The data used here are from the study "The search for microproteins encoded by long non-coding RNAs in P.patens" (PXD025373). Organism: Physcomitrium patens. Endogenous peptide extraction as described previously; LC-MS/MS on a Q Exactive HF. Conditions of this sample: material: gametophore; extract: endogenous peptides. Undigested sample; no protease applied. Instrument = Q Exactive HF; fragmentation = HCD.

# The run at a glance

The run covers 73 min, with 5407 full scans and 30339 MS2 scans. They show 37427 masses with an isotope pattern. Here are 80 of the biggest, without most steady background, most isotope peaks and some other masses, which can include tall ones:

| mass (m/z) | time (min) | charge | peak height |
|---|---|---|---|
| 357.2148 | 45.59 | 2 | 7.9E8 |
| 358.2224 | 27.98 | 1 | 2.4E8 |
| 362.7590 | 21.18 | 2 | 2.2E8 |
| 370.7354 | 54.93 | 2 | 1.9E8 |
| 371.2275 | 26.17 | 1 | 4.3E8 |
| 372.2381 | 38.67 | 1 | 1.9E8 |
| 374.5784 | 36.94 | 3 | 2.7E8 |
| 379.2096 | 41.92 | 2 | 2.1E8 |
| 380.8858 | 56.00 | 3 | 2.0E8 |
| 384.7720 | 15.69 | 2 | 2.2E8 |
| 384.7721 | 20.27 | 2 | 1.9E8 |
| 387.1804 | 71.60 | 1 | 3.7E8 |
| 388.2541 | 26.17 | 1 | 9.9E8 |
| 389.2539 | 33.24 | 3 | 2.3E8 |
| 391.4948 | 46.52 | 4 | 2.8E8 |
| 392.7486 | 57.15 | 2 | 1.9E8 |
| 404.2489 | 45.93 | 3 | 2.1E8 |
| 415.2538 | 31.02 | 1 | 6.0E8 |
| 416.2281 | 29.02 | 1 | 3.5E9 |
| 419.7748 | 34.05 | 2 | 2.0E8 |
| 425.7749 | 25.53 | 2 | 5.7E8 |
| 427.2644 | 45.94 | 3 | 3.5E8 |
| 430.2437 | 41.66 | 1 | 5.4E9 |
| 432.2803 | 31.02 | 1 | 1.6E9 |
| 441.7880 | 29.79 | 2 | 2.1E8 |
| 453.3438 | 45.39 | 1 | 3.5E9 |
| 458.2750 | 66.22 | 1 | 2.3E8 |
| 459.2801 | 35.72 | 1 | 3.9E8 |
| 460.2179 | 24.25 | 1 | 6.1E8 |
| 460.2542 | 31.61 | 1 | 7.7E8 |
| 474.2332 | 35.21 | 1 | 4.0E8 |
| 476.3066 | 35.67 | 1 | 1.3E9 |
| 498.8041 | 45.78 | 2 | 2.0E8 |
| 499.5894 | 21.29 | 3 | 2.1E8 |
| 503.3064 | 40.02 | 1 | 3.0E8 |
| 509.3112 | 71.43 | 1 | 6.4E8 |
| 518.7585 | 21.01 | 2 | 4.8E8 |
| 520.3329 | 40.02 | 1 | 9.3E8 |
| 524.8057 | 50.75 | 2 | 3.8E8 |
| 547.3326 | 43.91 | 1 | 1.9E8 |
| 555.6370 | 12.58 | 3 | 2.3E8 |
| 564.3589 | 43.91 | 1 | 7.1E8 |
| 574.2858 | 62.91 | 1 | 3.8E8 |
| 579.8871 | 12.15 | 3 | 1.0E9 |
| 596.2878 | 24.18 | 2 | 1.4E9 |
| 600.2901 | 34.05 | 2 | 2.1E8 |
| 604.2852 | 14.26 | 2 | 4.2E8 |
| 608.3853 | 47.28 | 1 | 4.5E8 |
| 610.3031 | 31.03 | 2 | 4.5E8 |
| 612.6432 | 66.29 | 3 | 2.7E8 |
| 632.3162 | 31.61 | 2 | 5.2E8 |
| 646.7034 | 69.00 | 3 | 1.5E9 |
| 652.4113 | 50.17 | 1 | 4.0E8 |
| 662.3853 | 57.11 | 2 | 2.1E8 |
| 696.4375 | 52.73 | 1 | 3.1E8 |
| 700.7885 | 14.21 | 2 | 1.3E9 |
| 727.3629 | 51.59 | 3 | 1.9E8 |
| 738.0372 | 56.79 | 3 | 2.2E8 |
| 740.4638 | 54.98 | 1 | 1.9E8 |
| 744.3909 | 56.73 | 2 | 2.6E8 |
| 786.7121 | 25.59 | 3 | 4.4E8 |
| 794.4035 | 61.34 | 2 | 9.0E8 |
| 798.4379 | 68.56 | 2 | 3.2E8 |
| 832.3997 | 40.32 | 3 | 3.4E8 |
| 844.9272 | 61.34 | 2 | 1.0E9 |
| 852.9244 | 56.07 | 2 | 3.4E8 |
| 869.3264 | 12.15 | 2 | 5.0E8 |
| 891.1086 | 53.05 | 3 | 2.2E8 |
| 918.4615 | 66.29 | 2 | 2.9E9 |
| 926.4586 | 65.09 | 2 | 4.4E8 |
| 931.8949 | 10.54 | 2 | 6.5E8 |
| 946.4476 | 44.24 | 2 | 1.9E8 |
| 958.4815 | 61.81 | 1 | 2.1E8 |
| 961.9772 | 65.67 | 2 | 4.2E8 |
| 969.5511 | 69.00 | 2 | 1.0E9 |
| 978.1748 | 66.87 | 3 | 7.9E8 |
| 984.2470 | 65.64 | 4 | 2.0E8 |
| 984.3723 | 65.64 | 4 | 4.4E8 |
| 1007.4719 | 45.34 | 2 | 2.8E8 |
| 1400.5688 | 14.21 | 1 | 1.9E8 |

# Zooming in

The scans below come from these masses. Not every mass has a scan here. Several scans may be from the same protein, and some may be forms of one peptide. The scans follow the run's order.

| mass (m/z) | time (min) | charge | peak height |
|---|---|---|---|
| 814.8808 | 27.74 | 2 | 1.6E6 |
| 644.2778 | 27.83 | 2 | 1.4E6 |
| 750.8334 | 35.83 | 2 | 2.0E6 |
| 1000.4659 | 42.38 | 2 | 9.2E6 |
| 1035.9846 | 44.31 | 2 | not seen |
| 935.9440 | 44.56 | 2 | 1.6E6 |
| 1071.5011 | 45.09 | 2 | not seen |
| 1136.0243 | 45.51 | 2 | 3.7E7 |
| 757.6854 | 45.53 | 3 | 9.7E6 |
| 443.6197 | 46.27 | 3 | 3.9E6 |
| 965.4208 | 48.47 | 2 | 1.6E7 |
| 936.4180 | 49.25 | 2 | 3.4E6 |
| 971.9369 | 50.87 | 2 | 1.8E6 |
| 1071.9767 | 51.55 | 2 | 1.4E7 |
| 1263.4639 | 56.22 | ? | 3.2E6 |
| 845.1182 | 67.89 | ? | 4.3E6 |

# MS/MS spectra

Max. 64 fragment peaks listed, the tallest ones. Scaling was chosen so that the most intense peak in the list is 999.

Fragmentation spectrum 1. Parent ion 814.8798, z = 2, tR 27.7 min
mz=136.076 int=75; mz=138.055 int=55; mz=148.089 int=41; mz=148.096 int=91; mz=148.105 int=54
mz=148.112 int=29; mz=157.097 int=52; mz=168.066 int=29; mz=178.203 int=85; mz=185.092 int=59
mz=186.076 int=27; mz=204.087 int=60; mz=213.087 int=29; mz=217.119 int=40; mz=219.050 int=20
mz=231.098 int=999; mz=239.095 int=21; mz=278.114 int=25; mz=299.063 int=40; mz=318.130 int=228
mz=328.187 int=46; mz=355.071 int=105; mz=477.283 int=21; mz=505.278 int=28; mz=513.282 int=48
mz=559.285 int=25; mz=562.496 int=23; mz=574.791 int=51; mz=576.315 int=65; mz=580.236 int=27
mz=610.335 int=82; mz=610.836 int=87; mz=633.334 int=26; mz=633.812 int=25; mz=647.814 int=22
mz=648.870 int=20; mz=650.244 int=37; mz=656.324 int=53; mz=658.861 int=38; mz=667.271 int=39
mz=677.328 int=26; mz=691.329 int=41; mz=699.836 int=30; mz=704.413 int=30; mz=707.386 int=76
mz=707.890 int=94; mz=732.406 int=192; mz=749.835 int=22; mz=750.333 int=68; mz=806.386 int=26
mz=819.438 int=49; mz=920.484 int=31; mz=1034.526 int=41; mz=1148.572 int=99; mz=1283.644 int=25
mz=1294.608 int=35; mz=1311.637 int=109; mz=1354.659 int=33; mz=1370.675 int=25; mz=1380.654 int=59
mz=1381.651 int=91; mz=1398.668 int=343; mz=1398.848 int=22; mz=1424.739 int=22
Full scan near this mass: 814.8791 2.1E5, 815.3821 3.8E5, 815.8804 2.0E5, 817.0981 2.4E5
ID: KVNYAGVSTNNYSPD
Probability: 99%
From: Uncharacterized protein (LOC112275967, A0A2K1IKE2)
Peaks accounted for: immonium Y 136.076, internal GV 157.097, internal SP 185.092, y2-H2O 213.087, y2 231.098, internal NY 278.114, y3 318.130, a4 477.283, b4 505.278, b5-NH3 559.285, b11++ 574.791, b5 576.315, b6 633.334, b12-NH3++ 647.814, b12++ 656.324, b13-NH3++ 691.329, b13++ 699.836, a7 704.413, b7 732.406, b8 819.438, b9 920.484, b10 1034.526, b11 1148.572, a12 1283.644, b12-NH3 1294.608, b12 1311.637, a13 1370.675, b13-H2O 1380.654, b13-NH3 1381.651, b13 1398.668

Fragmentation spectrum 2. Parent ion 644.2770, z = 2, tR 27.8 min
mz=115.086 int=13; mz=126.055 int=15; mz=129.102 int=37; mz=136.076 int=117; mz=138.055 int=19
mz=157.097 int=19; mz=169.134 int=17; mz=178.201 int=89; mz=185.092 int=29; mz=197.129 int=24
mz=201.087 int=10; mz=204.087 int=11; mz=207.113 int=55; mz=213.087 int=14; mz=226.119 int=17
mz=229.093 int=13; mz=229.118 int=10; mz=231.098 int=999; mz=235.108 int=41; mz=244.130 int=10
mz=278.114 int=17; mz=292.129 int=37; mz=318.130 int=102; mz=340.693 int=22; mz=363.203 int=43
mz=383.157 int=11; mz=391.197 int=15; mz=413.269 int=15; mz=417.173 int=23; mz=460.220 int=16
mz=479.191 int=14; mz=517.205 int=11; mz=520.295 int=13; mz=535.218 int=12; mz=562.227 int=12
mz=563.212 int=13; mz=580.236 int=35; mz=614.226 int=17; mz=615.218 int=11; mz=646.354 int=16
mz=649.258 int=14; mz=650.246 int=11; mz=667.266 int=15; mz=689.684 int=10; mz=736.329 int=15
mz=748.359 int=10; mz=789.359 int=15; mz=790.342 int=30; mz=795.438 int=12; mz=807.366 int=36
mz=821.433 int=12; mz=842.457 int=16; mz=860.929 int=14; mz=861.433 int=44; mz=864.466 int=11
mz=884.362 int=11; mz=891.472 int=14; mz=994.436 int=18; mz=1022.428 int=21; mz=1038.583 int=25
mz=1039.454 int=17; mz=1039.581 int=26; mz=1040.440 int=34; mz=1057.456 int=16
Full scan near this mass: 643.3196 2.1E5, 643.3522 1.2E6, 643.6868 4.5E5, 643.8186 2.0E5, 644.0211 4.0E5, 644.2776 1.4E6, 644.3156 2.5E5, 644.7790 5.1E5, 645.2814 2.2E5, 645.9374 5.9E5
Against scan 1, this peptide measures about 341.21 Da lighter. Shared peaks include that scan's y2 and y3. Shifted by that mass: scan 1's b5 to 235.108 (b2 here), b6 to 292.129 (b3 here), b7 to 391.197 (b4 here), b11 to 807.366 (b8 here), b13 to 1057.456 (b10 here).
ID: YAGVSTNNYSPD
Probability: 95%
From: Uncharacterized protein (LOC112275967, A0A2K1IKE2)
Peaks accounted for: internal GV-CO 129.102, immonium Y 136.076, internal GV 157.097, internal SP 185.092, a2 207.113, y2-H2O 213.087, internal GVS-H2O 226.119, internal NN 229.093, y2 231.098, b2 235.108, internal GVS 244.130, internal NY 278.114, b3 292.129, y3 318.130, a4 363.203, b4 391.197, internal STNN 417.173, b5-H2O 460.220, internal NNYS 479.191, b8-H2O 789.359, b8-NH3 790.342, b8 807.366, b10-H2O 1039.454, b10-NH3 1040.440, b10 1057.456

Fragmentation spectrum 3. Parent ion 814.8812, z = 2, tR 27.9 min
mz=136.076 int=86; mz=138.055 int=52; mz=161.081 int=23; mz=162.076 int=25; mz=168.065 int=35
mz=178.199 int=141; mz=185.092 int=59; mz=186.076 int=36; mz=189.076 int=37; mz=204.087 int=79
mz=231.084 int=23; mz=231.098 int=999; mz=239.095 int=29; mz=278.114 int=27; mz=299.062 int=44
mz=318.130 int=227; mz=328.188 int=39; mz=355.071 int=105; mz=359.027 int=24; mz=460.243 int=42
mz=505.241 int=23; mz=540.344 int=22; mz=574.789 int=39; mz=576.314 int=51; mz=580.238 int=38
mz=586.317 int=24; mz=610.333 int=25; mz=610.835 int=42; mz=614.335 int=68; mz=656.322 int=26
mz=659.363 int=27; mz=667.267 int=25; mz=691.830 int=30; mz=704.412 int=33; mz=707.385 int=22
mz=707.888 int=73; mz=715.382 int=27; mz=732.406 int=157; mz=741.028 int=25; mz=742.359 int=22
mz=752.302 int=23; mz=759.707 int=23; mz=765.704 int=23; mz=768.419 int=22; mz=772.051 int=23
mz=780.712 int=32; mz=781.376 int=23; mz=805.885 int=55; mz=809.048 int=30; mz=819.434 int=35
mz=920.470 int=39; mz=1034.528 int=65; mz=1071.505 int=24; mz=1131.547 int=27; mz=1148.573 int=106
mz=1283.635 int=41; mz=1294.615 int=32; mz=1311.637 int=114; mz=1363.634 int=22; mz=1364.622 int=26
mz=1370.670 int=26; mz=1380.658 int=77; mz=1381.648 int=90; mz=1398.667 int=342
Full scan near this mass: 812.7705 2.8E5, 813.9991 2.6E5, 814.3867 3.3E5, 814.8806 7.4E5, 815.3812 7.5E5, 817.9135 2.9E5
The same precursor as scan 1 and at about the same time. Shared peaks include that scan's b10, b11, b11++, b12, b12++, b13, y2 and y3.
ID: KVNYAGVSTNNYSPD
Probability: 99%
From: Uncharacterized protein (LOC112275967, A0A2K1IKE2)
Peaks accounted for: immonium Y 136.076, internal SP 185.092, y2 231.098, internal NY 278.114, y3 318.130, b11++ 574.789, b5 576.314, b12++ 656.322, a7 704.412, b7-NH3 715.382, b7 732.406, precursor-H2O++ 805.885, b8 819.434, b10 1034.528, b11-NH3 1131.547, b11 1148.573, a12 1283.635, b12-NH3 1294.615, b12 1311.637, a13 1370.670, b13-H2O 1380.658, b13-NH3 1381.648, b13 1398.667

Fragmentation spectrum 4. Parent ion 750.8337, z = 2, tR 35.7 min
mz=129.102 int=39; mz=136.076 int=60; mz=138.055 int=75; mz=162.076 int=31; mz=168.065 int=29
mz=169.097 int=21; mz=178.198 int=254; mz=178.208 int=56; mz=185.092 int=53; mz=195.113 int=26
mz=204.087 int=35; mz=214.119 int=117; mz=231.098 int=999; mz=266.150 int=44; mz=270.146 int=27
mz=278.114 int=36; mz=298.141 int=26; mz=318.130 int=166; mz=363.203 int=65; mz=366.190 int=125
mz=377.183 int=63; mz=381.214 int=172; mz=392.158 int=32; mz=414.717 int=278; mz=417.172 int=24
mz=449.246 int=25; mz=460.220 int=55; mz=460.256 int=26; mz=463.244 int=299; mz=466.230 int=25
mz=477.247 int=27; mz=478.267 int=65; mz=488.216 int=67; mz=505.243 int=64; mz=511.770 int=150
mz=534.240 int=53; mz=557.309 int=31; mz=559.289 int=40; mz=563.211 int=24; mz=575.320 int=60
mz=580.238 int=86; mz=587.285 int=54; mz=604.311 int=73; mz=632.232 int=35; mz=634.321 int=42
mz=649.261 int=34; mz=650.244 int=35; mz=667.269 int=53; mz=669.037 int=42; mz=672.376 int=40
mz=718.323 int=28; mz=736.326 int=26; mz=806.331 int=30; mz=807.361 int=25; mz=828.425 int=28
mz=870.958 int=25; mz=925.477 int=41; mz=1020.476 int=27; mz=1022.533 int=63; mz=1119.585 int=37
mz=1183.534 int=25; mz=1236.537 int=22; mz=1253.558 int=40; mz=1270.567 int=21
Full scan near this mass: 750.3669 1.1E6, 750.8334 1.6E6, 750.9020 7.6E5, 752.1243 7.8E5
Compared with scan 1, the neutral mass is about 128.09 Da lighter. Recurring here: that scan's y2 and y3. Shifted by that mass: scan 1's b4 to 377.183 (b3 here), b6 to 505.243 (b5 here), b7 to 604.311 (b6 here), b11 to 1020.476 (b10 here), b12 to 1183.534 (b11 here).
ID: VNYAGVSTNNYSPD
Probability: 99%
From: Uncharacterized protein (LOC112275967, A0A2K1IKE2)
Peaks accounted for: immonium Y 136.076, b2 214.119, y2 231.098, y3 318.130, b3 377.183, internal NNY 392.158, internal STNN 417.172, a5 477.247, b5-NH3 488.216, b5 505.243, b6-NH3 587.285, b6 604.311, b10 1020.476, b11 1183.534, b12 1270.567

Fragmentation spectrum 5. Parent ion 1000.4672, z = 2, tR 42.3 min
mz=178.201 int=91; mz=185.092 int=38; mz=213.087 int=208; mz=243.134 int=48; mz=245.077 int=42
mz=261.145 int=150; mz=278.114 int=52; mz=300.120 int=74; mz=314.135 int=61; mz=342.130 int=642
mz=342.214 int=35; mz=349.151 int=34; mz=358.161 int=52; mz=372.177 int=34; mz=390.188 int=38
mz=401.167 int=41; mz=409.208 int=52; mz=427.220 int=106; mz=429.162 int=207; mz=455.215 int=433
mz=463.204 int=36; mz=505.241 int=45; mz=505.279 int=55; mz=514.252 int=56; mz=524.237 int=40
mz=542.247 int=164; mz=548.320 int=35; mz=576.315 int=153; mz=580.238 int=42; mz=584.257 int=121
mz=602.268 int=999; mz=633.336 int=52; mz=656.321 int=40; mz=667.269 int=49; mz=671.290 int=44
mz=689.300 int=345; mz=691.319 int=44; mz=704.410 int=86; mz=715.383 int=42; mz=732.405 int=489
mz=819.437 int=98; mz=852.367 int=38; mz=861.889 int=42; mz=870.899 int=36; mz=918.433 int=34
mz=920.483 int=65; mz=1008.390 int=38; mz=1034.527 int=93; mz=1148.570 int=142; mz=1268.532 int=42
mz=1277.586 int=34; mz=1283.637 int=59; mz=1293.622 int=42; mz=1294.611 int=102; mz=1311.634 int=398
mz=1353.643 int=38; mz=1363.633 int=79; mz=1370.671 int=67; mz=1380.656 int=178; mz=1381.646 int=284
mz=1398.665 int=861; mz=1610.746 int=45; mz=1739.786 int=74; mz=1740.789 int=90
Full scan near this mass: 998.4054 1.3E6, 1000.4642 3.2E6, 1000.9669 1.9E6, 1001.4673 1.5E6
Against scan 3, the neutral mass is about 371.17 Da heavier. The peaks in common include scan 3's b5, b7, b8, b10, b11, b12, b12++ and b13. Shifted by that mass: that scan's y2 to 602.268 (y5 here), y3 to 689.300 (y6 here).
ID: KVNYAGVSTNNYSPDELE
Probability: 99%
From: Uncharacterized protein (LOC112275967, A0A2K1IKE2)
Peaks accounted for: internal SP 185.092, internal PD 213.087, y2-H2O 243.134, internal DE 245.077, y2 261.145, internal NY 278.114, internal SPD 300.120, internal PDE 342.130, b3 342.214, internal NYA 349.151, internal DEL 358.161, y3-H2O 372.177, y3 390.188, internal SPDE 429.162, internal PDEL 455.215, b4 505.279, a5 548.320, b5 576.315, y5-H2O 584.257, y5 602.268, b6 633.336, b12++ 656.321, y6-H2O 671.290, y6 689.300, b13-NH3++ 691.319, a7 704.410, b7-NH3 715.383, b7 732.405, b8 819.437, y7 852.367, b16-NH3++ 861.889, b17-NH3++ 918.433, b9 920.483, b10 1034.527, b11 1148.570, y11 1268.532, a12 1283.637, b12-H2O 1293.622, b12-NH3 1294.611, b12 1311.634, a13 1370.671, b13-H2O 1380.656, b13-NH3 1381.646, b13 1398.665, b15 1610.746, b16 1739.786, b16 13C 1740.789

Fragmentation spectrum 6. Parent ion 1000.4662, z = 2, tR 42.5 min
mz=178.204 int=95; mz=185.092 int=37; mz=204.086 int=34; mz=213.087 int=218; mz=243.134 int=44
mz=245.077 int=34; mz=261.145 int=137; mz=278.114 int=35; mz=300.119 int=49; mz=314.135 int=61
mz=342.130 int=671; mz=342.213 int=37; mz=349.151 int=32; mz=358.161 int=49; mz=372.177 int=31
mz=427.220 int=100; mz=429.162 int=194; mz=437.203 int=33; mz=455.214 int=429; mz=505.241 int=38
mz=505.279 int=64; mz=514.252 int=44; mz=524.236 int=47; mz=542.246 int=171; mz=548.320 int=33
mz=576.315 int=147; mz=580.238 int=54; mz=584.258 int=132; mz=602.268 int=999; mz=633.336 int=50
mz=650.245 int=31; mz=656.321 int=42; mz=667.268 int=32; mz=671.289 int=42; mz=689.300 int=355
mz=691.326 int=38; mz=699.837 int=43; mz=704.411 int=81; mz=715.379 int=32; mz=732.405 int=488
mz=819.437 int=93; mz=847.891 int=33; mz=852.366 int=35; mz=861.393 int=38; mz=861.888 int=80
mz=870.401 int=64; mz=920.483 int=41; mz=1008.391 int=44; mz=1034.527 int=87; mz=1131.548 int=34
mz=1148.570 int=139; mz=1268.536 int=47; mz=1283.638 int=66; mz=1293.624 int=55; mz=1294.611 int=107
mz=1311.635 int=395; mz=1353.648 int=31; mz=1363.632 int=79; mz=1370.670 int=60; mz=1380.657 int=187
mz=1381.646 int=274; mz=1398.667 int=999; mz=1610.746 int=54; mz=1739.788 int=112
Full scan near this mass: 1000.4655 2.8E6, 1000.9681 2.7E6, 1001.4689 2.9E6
The same precursor as scan 5 and at about the same time. Shared peaks include that scan's b13, b15, b16, y2, y5, y6, y7 and y11.
ID: KVNYAGVSTNNYSPDELE
Probability: 99%
From: Uncharacterized protein (LOC112275967, A0A2K1IKE2)
Peaks accounted for: internal SP 185.092, internal PD 213.087, y2-H2O 243.134, internal DE 245.077, y2 261.145, internal NY 278.114, internal SPD 300.119, internal PDE 342.130, b3 342.213, internal NYA 349.151, internal DEL 358.161, y3-H2O 372.177, internal SPDE 429.162, internal PDEL 455.214, b4 505.279, a5 548.320, b5 576.315, y5-H2O 584.258, y5 602.268, b6 633.336, b12++ 656.321, y6-H2O 671.289, y6 689.300, b13-NH3++ 691.326, b13++ 699.837, a7 704.411, b7-NH3 715.379, b7 732.405, b8 819.437, y7 852.366, b16-H2O++ 861.393, b16-NH3++ 861.888, b16++ 870.401, b9 920.483, b10 1034.527, b11-NH3 1131.548, b11 1148.570, y11 1268.536, a12 1283.638, b12-H2O 1293.624, b12-NH3 1294.611, b12 1311.635, a13 1370.670, b13-H2O 1380.657, b13-NH3 1381.646, b13 1398.667, b15 1610.746, b16 1739.788

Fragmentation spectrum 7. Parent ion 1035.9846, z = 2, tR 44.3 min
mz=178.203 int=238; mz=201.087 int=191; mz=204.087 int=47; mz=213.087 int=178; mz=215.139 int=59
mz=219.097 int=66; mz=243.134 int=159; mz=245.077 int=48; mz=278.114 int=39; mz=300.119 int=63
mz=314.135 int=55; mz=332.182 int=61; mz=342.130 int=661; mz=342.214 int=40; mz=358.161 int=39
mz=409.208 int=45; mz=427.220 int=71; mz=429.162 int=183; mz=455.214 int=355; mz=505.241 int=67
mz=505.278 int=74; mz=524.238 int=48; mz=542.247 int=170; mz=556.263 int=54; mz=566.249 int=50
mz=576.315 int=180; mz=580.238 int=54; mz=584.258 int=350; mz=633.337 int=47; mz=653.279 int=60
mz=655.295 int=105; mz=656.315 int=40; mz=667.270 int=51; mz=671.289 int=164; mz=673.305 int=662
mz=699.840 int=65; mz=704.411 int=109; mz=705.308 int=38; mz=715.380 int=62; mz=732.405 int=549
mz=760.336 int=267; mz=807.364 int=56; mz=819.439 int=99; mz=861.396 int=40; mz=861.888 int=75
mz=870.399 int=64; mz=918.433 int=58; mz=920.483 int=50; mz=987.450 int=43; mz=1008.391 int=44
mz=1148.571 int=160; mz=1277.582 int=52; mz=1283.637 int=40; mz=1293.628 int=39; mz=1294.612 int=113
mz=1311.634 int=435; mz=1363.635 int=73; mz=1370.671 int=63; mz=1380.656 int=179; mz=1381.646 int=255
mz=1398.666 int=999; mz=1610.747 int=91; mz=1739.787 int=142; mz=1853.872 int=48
Against scan 5, this peptide measures about 71.03 Da heavier. Shared peaks include that scan's b8, b9, b11, b12, b12++, b13, b15 and b16. Shifted by that mass: scan 5's y2 to 332.182 (y3 here), y5 to 673.305 (y6 here), y6 to 760.336 (y7 here).
ID: KVNYAGVSTNNYSPDELEA
Probability: 99%
From: Uncharacterized protein (LOC112275967, A0A2K1IKE2)
Peaks accounted for: y2-H2O 201.087, internal PD 213.087, internal EL-CO 215.139, y2 219.097, internal EL 243.134, internal DE 245.077, internal NY 278.114, internal SPD 300.119, y3 332.182, internal PDE 342.130, b3 342.214, internal DEL 358.161, internal SPDE 429.162, internal PDEL 455.214, b4 505.278, b5 576.315, internal PDELE 584.258, b6 633.337, y6-H2O 655.295, b12++ 656.315, y6 673.305, b13++ 699.840, a7 704.411, b7-NH3 715.380, b7 732.405, y7 760.336, b8 819.439, b16-H2O++ 861.396, b16-NH3++ 861.888, b16++ 870.399, b17-NH3++ 918.433, b9 920.483, b11 1148.571, a12 1283.637, b12-H2O 1293.628, b12-NH3 1294.612, b12 1311.634, a13 1370.671, b13-H2O 1380.656, b13-NH3 1381.646, b13 1398.666, b15 1610.747, b16 1739.787

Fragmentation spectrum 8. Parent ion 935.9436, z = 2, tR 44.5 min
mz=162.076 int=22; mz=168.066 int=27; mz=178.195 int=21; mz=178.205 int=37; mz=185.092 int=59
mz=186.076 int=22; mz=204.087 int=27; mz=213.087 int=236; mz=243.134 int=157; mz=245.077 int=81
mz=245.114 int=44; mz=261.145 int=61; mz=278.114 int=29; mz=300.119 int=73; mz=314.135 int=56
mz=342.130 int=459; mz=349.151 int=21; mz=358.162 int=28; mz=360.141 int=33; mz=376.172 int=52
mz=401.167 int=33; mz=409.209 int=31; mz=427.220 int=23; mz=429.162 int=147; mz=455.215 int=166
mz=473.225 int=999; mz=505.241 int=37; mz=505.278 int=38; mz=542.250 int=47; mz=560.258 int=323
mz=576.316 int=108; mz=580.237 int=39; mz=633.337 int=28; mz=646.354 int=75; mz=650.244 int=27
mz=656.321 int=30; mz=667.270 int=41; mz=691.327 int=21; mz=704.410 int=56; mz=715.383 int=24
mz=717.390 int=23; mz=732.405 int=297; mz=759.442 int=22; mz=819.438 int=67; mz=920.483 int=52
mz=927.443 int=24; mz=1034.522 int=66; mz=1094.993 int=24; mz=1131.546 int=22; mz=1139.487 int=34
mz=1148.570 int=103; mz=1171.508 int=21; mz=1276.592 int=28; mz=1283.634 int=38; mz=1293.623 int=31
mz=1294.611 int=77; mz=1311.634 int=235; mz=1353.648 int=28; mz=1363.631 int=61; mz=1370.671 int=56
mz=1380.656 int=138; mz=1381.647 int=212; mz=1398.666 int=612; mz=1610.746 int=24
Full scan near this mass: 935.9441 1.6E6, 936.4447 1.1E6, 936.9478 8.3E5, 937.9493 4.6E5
Relative to scan 6, the neutral mass is about 129.05 Da lighter. The peaks in common include that scan's b8, b9, b10, b11, b12, b12++, b13 and b15. Moved by the same mass: that scan's y5 to 473.225 (y4 here), y6 to 560.258 (y5 here), y11 to 1139.487 (y10 here).
ID: KVNYAGVSTNNYSPDEL
Probability: 99%
From: Uncharacterized protein (LOC112275967, A0A2K1IKE2)
Peaks accounted for: internal SP 185.092, internal PD 213.087, y2-H2O 243.134, internal DE 245.077, y2 261.145, internal NY 278.114, internal SPD 300.119, internal PDE 342.130, internal NYA 349.151, y3-H2O 358.162, y3 376.172, internal SPDE 429.162, y4-H2O 455.215, y4 473.225, b4 505.278, y5-H2O 542.250, y5 560.258, b5 576.316, b6 633.337, b12++ 656.321, b13-NH3++ 691.327, a7 704.410, b7-NH3 715.383, b7 732.405, b8 819.438, b9 920.483, b10 1034.522, b11-NH3 1131.546, y10 1139.487, b11 1148.570, a12 1283.634, b12-H2O 1293.623, b12-NH3 1294.611, b12 1311.634, a13 1370.671, b13-H2O 1380.656, b13-NH3 1381.647, b13 1398.666, b15 1610.746

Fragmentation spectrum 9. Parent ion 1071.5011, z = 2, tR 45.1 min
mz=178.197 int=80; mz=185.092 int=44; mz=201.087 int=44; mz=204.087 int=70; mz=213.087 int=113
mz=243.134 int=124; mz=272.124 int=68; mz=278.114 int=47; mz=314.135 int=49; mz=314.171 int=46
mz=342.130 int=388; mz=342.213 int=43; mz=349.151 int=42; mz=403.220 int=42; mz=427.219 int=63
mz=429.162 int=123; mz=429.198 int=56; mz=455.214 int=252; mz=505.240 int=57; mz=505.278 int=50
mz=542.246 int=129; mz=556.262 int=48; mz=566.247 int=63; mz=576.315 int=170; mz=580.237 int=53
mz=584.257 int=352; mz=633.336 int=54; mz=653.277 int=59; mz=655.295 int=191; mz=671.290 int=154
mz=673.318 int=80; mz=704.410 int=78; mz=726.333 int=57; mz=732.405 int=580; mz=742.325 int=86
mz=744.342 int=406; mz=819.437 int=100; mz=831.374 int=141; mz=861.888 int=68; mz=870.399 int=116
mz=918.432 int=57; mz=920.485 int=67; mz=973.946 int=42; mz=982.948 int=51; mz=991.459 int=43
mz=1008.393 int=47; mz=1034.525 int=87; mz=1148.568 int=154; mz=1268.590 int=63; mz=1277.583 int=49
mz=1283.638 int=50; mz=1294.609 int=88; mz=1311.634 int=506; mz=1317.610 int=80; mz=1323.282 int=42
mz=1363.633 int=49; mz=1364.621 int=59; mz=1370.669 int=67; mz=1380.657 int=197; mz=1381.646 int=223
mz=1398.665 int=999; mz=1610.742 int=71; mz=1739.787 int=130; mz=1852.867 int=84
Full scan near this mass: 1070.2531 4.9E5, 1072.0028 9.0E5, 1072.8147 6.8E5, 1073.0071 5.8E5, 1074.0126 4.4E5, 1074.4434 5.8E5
Relative to scan 7, the neutral mass is about 71.03 Da heavier. The peaks in common include that scan's b8, b9, b11, b12, b13, b15, b16 and b16++. Moved by the same mass: scan 7's y3 to 403.220 (y4 here), y6 to 744.342 (y7 here), y7 to 831.374 (y8 here).
ID: KVNYAGVSTNNYSPDELEAA
Probability: 99%
From: Uncharacterized protein (LOC112275967, A0A2K1IKE2)
Peaks accounted for: internal SP 185.092, internal EA 201.087, internal PD 213.087, internal EL 243.134, y3-H2O 272.124, internal NY 278.114, internal LEA 314.171, internal PDE 342.130, b3 342.213, internal NYA 349.151, y4 403.220, internal SPDE 429.162, internal PDEL 455.214, b4 505.278, b5 576.315, internal PDELE 584.257, b6 633.336, internal PDELEA 655.295, a7 704.410, y7-H2O 726.333, b7 732.405, y7 744.342, b8 819.437, y8 831.374, b16-NH3++ 861.888, b16++ 870.399, b17-NH3++ 918.432, b9 920.485, b18-NH3++ 982.948, b18++ 991.459, b10 1034.525, b11 1148.568, a12 1283.638, b12-NH3 1294.609, b12 1311.634, a13 1370.669, b13-H2O 1380.657, b13-NH3 1381.646, b13 1398.665, b15 1610.742, b16 1739.787, b17 1852.867

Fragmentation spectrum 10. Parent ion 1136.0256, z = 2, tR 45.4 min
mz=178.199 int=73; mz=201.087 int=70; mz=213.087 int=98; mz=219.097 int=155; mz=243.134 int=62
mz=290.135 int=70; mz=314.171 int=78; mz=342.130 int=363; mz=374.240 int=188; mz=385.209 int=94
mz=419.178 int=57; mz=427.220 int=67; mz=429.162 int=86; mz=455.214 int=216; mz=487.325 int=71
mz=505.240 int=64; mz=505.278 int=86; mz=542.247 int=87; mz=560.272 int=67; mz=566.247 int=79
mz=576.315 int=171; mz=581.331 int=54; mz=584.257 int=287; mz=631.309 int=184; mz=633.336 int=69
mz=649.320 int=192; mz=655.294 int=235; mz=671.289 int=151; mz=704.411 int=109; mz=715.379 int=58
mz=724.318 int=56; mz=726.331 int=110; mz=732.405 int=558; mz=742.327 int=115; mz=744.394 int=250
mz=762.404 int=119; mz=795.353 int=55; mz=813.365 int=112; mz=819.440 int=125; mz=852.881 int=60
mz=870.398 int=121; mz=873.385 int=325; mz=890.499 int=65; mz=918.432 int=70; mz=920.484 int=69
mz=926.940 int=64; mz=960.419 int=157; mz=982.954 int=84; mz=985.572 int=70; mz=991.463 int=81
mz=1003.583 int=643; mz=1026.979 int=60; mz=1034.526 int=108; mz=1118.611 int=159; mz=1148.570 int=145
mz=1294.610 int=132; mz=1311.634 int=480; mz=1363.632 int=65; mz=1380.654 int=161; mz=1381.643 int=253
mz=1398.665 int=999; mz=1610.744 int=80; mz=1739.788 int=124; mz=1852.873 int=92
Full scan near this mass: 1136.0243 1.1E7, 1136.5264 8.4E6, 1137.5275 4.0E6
Compared with scan 9, the neutral mass is about 129.05 Da heavier. Shared peaks include that scan's b11, b12, b13, b15, b16, b16++, b17 and b18++. Shifted by that mass: that scan's y7 to 873.385 (y8 here), y8 to 960.419 (y9 here).
ID: KVNYAGVSTNNYSPDELEAAE
Probability: 99%
From: Uncharacterized protein (LOC112275967, A0A2K1IKE2)
Peaks accounted for: y2-H2O 201.087, internal PD 213.087, y2 219.097, internal EL 243.134, y3 290.135, internal LEA 314.171, internal PDE 342.130, internal LEAA 385.209, y4 419.178, internal SPDE 429.162, internal PDEL 455.214, b4 505.278, b5 576.315, internal PDELE 584.257, b6 633.336, internal PDELEA 655.294, a7 704.411, b7-NH3 715.379, b7 732.405, b8 819.440, b16++ 870.398, y8 873.385, b17-NH3++ 918.432, b9 920.484, b17++ 926.940, y9 960.419, b18-NH3++ 982.954, b18++ 991.463, b19++ 1026.979, b10 1034.526, b11 1148.570, b12-NH3 1294.610, b12 1311.634, b13-H2O 1380.654, b13-NH3 1381.643, b13 1398.665, b15 1610.744, b16 1739.788, b17 1852.873

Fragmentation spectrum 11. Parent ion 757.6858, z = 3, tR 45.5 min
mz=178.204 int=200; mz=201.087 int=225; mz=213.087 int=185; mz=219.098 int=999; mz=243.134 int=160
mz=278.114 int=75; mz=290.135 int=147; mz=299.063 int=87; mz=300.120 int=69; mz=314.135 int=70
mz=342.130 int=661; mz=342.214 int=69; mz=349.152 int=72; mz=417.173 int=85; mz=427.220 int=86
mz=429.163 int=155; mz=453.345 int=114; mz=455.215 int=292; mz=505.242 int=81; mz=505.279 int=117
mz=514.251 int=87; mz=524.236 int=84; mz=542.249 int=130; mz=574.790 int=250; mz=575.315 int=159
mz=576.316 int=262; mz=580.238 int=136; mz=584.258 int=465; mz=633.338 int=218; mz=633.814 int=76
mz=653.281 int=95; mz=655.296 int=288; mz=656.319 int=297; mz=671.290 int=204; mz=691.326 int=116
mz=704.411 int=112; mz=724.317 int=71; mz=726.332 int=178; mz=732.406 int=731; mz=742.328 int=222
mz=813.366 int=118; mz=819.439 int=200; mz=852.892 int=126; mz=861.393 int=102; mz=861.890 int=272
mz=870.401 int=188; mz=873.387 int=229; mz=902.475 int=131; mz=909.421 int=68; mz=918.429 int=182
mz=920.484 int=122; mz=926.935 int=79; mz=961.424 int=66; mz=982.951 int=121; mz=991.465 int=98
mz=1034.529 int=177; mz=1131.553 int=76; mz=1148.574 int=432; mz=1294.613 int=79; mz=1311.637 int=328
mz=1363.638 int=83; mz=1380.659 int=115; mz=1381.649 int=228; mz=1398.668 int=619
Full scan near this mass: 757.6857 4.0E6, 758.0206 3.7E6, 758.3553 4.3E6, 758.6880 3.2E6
The same neutral mass as scan 10, in a different charge state and at about the same time. The peaks in common include that scan's b12, b13, b16++, b17++, b18++, y2, y3 and y8.
ID: KVNYAGVSTNNYSPDELEAAE
Probability: 99%
From: Uncharacterized protein (LOC112275967, A0A2K1IKE2)
Peaks accounted for: y2-H2O 201.087, internal PD 213.087, y2 219.098, internal EL 243.134, internal NY 278.114, y3 290.135, internal SPD 300.120, internal PDE 342.130, b3 342.214, internal NYA 349.152, internal STNN 417.173, internal SPDE 429.163, internal PDEL 455.215, b4 505.279, y5-H2O 514.251, b11++ 574.790, b5 576.316, internal PDELE 584.258, b6 633.338, internal PDELEA 655.296, b12++ 656.319, b13-NH3++ 691.326, a7 704.411, b7 732.406, b8 819.439, b16-H2O++ 861.393, b16-NH3++ 861.890, b16++ 870.401, y8 873.387, b9-H2O 902.475, b17-NH3++ 918.429, b9 920.484, b17++ 926.935, b18-NH3++ 982.951, b18++ 991.465, b10 1034.529, b11-NH3 1131.553, b11 1148.574, b12-NH3 1294.613, b12 1311.637, b13-H2O 1380.659, b13-NH3 1381.649, b13 1398.668

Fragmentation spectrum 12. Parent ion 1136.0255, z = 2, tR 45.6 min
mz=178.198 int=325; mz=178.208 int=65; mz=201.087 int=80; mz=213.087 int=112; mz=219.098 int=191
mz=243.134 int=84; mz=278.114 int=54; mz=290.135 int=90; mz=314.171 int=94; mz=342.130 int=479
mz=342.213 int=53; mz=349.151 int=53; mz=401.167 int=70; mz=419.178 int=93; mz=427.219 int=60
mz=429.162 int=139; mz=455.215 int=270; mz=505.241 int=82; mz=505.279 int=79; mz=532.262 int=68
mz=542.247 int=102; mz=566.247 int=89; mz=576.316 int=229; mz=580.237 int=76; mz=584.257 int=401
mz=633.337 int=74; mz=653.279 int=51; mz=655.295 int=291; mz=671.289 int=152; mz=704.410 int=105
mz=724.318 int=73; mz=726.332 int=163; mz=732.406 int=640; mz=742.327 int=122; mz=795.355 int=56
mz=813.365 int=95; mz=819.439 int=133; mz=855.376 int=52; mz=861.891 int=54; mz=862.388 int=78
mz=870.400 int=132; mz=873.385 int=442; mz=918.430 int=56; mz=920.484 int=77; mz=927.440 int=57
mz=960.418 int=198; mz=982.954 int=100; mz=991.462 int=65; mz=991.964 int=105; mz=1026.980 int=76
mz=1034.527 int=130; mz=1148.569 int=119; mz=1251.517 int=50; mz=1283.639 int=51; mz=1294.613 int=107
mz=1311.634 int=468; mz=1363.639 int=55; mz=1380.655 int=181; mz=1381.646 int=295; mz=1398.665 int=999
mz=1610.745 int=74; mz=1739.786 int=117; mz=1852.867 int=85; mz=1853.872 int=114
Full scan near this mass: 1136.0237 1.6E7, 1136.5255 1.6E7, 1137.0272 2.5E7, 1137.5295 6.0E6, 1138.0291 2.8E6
Same precursor as scan 10 and at about the same time. Recurring here: that scan's b17, b18++, b19++, y2, y3, y4, y8 and y9.
ID: KVNYAGVSTNNYSPDELEAAE
Probability: 99%
From: Uncharacterized protein (LOC112275967, A0A2K1IKE2)
Peaks accounted for: y2-H2O 201.087, internal PD 213.087, y2 219.098, internal EL 243.134, internal NY 278.114, y3 290.135, internal LEA 314.171, internal PDE 342.130, b3 342.213, internal NYA 349.151, y4-H2O 401.167, y4 419.178, internal SPDE 429.162, internal PDEL 455.215, b4 505.279, y5 532.262, b5 576.316, internal PDELE 584.257, b6 633.337, internal PDELEA 655.295, a7 704.410, b7 732.406, b8 819.439, y8-H2O 855.376, b16-NH3++ 861.891, b16-NH3++ 13C 862.388, b16++ 870.400, y8 873.385, b17-NH3++ 918.430, b9 920.484, y9 960.418, b18-NH3++ 982.954, b18++ 991.462, b18++ 13C 991.964, b19++ 1026.980, b10 1034.527, b11 1148.569, a12 1283.639, b12-NH3 1294.613, b12 1311.634, b13-H2O 1380.655, b13-NH3 1381.646, b13 1398.665, b15 1610.745, b16 1739.786, b17 1852.867, b17 13C 1853.872

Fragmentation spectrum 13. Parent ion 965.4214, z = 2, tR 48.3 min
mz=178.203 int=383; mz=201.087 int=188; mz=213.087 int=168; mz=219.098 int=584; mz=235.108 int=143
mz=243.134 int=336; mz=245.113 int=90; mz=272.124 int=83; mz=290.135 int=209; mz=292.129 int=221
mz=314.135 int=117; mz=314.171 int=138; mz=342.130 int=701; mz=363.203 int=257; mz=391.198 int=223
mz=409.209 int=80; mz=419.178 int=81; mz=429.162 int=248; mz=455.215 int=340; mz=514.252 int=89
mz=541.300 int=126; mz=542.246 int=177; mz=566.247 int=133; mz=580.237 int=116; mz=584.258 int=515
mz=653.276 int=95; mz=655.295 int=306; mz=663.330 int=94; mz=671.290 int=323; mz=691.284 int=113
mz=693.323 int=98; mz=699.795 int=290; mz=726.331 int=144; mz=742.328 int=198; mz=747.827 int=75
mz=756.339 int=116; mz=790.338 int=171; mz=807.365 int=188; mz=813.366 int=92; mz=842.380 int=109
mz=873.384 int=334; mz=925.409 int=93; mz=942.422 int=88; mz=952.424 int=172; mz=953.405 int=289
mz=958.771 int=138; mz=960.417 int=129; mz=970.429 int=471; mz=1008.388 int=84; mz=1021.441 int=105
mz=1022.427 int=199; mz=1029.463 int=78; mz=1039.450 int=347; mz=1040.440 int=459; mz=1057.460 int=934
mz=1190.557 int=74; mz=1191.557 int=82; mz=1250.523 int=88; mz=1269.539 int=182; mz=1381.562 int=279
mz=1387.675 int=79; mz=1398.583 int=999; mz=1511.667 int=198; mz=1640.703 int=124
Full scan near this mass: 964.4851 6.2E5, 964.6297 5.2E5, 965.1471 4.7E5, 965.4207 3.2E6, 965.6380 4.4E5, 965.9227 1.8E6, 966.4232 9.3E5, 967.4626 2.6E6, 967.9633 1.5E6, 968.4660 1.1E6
Compared with scan 11, this peptide measures about 341.21 Da lighter. Shared peaks include scan 11's y2, y3 and y8. Shifted by that mass: scan 11's b5 to 235.108 (b2 here), b6 to 292.129 (b3 here), b7 to 391.198 (b4 here), b10 to 693.323 (b7 here), b11 to 807.365 (b8 here).
ID: YAGVSTNNYSPDELEAAE
Probability: 99%
From: Uncharacterized protein (LOC112275967, A0A2K1IKE2)
Peaks accounted for: y2-H2O 201.087, internal PD 213.087, y2 219.098, b2 235.108, internal EL 243.134, y3-H2O 272.124, y3 290.135, b3 292.129, internal LEA 314.171, internal PDE 342.130, a4 363.203, b4 391.198, y4 419.178, internal SPDE 429.162, internal PDEL 455.215, y5-H2O 514.252, internal PDELE 584.258, internal PDELEA 655.295, b7 693.323, b8-NH3 790.338, b8 807.365, y8 873.384, b9-H2O 952.424, b9-NH3 953.405, y9 960.417, b9 970.429, a10 1029.463, b10-H2O 1039.450, b10-NH3 1040.440, b10 1057.460, b12 1269.539, b13-NH3 1381.562, b13 1398.583, b14 1511.667, b15 1640.703

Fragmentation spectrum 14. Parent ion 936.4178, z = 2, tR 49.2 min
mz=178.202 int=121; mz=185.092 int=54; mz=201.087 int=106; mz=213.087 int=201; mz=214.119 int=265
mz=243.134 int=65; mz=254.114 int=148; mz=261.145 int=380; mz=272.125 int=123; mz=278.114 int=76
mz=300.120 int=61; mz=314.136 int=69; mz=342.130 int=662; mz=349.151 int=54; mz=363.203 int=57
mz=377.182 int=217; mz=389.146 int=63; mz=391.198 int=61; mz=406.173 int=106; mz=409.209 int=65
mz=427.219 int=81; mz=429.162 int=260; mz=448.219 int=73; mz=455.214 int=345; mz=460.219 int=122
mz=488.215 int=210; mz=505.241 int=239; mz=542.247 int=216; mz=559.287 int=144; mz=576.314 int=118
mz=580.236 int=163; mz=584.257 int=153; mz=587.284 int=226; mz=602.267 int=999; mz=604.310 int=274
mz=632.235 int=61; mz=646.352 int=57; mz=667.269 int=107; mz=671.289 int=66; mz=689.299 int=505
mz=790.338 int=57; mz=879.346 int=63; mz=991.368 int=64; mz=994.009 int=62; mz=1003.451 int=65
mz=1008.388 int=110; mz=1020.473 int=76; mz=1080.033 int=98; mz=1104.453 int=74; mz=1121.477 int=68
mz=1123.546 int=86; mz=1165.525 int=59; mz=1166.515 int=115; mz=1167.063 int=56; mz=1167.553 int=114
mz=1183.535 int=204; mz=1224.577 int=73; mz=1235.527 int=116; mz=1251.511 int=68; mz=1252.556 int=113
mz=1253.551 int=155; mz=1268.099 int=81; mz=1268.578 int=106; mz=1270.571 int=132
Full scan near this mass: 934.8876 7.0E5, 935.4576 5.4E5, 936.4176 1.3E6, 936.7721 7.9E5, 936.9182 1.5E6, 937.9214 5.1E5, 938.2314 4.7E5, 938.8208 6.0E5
Compared with scan 6, the neutral mass is about 128.10 Da lighter. Shared peaks include scan 6's y2, y5 and y6. Shifted by that mass: scan 6's b3 to 214.119 (b2 here), b4 to 377.182 (b3 here), b5 to 448.219 (b4 here), b6 to 505.241 (b5 here), b7 to 604.310 (b6 here).
ID: VNYAGVSTNNYSPDELE
Probability: 98%
From: Uncharacterized protein (LOC112275967, A0A2K1IKE2)
Peaks accounted for: internal SP 185.092, internal PD 213.087, b2 214.119, y2-H2O 243.134, y2 261.145, internal NY 278.114, internal SPD 300.120, internal PDE 342.130, internal NYA 349.151, b3 377.182, internal YAGV 391.198, internal NYAG 406.173, internal SPDE 429.162, b4 448.219, internal PDEL 455.214, b5-NH3 488.215, b5 505.241, a6 576.314, y5-H2O 584.257, b6-NH3 587.284, y5 602.267, b6 604.310, y6-H2O 671.289, y6 689.299, b10-NH3 1003.451, b10 1020.473, b11-H2O 1165.525, b11-NH3 1166.515, b11 1183.535, y11-NH3 1251.511, b12-H2O 1252.556, b12-NH3 1253.551, b12 1270.571

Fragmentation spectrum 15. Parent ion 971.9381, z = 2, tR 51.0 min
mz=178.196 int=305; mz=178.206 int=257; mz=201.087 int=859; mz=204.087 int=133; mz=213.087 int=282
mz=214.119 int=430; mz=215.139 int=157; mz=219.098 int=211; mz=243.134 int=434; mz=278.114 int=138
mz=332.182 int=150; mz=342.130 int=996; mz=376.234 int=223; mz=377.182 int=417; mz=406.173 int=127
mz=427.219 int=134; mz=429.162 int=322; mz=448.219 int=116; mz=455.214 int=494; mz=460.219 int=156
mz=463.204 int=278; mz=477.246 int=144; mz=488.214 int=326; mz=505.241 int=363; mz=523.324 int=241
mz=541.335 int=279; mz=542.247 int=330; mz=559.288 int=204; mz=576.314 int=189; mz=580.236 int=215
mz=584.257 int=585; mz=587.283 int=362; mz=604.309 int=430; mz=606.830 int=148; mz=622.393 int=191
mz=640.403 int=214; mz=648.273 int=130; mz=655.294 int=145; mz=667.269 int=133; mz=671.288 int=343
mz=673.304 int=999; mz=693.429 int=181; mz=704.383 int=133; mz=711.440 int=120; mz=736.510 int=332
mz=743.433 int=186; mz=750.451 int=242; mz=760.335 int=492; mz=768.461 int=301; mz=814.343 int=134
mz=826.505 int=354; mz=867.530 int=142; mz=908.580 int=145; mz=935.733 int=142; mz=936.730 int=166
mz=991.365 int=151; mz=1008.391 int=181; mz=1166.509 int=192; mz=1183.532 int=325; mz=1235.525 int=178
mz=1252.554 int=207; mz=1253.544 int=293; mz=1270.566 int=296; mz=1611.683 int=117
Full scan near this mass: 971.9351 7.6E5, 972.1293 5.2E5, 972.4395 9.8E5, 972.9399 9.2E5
Against scan 14, this peptide measures about 71.04 Da heavier. Shared peaks include that scan's b2, b3, b4, b5, b6, b11 and b12. Shifted by that mass: that scan's y2 to 332.182 (y3 here), y5 to 673.304 (y6 here), y6 to 760.335 (y7 here).
ID: VNYAGVSTNNYSPDELEA
Probability: 99%
From: Uncharacterized protein (LOC112275967, A0A2K1IKE2)
Peaks accounted for: y2-H2O 201.087, b2 214.119, y2 219.098, y3 332.182, internal PDE 342.130, b3 377.182, internal NYAG 406.173, internal SPDE 429.162, b4 448.219, internal PDEL 455.214, a5 477.246, b5-NH3 488.214, b5 505.241, a6 576.314, internal PDELE 584.257, b6-NH3 587.283, b6 604.309, y6-H2O 655.294, y6 673.304, y7 760.335, b11-NH3 1166.509, b11 1183.532, b12-NH3 1253.544, b12 1270.566, b15 1611.683

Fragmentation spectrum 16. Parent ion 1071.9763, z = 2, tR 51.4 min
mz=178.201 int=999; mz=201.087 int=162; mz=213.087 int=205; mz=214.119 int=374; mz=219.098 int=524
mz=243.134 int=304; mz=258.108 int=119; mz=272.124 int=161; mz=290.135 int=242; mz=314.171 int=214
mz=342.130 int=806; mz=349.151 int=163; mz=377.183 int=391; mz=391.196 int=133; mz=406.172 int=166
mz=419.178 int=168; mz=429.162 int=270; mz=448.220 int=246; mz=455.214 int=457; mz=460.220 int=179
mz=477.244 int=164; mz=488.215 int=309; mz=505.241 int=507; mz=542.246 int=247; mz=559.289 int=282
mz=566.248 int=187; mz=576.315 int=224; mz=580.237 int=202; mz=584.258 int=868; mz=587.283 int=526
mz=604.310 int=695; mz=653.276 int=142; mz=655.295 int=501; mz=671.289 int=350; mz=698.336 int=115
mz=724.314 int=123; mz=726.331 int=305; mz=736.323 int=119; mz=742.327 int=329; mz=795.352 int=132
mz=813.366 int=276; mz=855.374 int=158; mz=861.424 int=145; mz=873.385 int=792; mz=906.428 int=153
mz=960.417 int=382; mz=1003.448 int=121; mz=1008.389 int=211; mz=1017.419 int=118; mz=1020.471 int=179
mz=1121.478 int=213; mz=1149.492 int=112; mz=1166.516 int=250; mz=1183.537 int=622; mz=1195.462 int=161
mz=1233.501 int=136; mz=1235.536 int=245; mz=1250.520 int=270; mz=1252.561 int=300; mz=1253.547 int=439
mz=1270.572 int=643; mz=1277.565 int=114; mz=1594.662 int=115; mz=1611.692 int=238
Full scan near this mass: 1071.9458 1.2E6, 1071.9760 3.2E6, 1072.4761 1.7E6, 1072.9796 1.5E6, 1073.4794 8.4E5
Compared with scan 11, the neutral mass is about 128.10 Da lighter. The peaks in common include that scan's y2, y3 and y8. Shifted by that mass: scan 11's b3 to 214.119 (b2 here), b4 to 377.183 (b3 here), b5 to 448.220 (b4 here), b6 to 505.241 (b5 here), b7 to 604.310 (b6 here).
ID: VNYAGVSTNNYSPDELEAAE
Probability: 99%
From: Uncharacterized protein (LOC112275967, A0A2K1IKE2)
Peaks accounted for: y2-H2O 201.087, internal PD 213.087, b2 214.119, y2 219.098, internal EL 243.134, y3-H2O 272.124, y3 290.135, internal LEA 314.171, internal PDE 342.130, internal NYA 349.151, b3 377.183, internal YAGV 391.196, internal NYAG 406.172, y4 419.178, internal SPDE 429.162, b4 448.220, internal PDEL 455.214, a5 477.244, b5-NH3 488.215, b5 505.241, a6 576.315, internal PDELE 584.258, b6-NH3 587.283, b6 604.310, internal PDELEA 655.295, y8-H2O 855.374, y8 873.385, b9 906.428, y9 960.417, b10-NH3 1003.448, b10 1020.471, b11-NH3 1166.516, b11 1183.537, b12-H2O 1252.561, b12-NH3 1253.547, b12 1270.572, b15-NH3 1594.662, b15 1611.692

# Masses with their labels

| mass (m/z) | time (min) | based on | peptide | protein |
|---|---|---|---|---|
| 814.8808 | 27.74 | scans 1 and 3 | KVNYAGVSTNNYSPD | Uncharacterized protein (A0A2K1IKE2) |
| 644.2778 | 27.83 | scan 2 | YAGVSTNNYSPD | Uncharacterized protein (A0A2K1IKE2) |
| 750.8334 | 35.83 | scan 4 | VNYAGVSTNNYSPD | Uncharacterized protein (A0A2K1IKE2) |
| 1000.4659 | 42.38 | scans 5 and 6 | KVNYAGVSTNNYSPDELE | Uncharacterized protein (A0A2K1IKE2) |
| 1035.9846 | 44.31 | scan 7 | KVNYAGVSTNNYSPDELEA | Uncharacterized protein (A0A2K1IKE2) |
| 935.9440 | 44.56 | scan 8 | KVNYAGVSTNNYSPDEL | Uncharacterized protein (A0A2K1IKE2) |
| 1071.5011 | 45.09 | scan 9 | KVNYAGVSTNNYSPDELEAA | Uncharacterized protein (A0A2K1IKE2) |
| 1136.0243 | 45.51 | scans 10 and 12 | KVNYAGVSTNNYSPDELEAAE | Uncharacterized protein (A0A2K1IKE2) |
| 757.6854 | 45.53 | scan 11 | KVNYAGVSTNNYSPDELEAAE | Uncharacterized protein (A0A2K1IKE2) |
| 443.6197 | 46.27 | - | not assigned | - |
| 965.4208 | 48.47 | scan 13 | YAGVSTNNYSPDELEAAE | Uncharacterized protein (A0A2K1IKE2) |
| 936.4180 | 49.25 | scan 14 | VNYAGVSTNNYSPDELE | Uncharacterized protein (A0A2K1IKE2) |
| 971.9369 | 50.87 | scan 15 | VNYAGVSTNNYSPDELEA | Uncharacterized protein (A0A2K1IKE2) |
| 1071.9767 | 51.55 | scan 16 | VNYAGVSTNNYSPDELEAAE | Uncharacterized protein (A0A2K1IKE2) |
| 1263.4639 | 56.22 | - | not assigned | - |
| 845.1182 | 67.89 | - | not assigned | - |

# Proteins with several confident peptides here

- Scans 1, 2, 3, 4, 5, 6, 7, 8, 9, 10, 11, 12, 13, 14, 15 and 16: 12 peptides of Uncharacterized protein (LOC112275967, A0A2K1IKE2). These scans cover residues 114-134 of its 134 residues.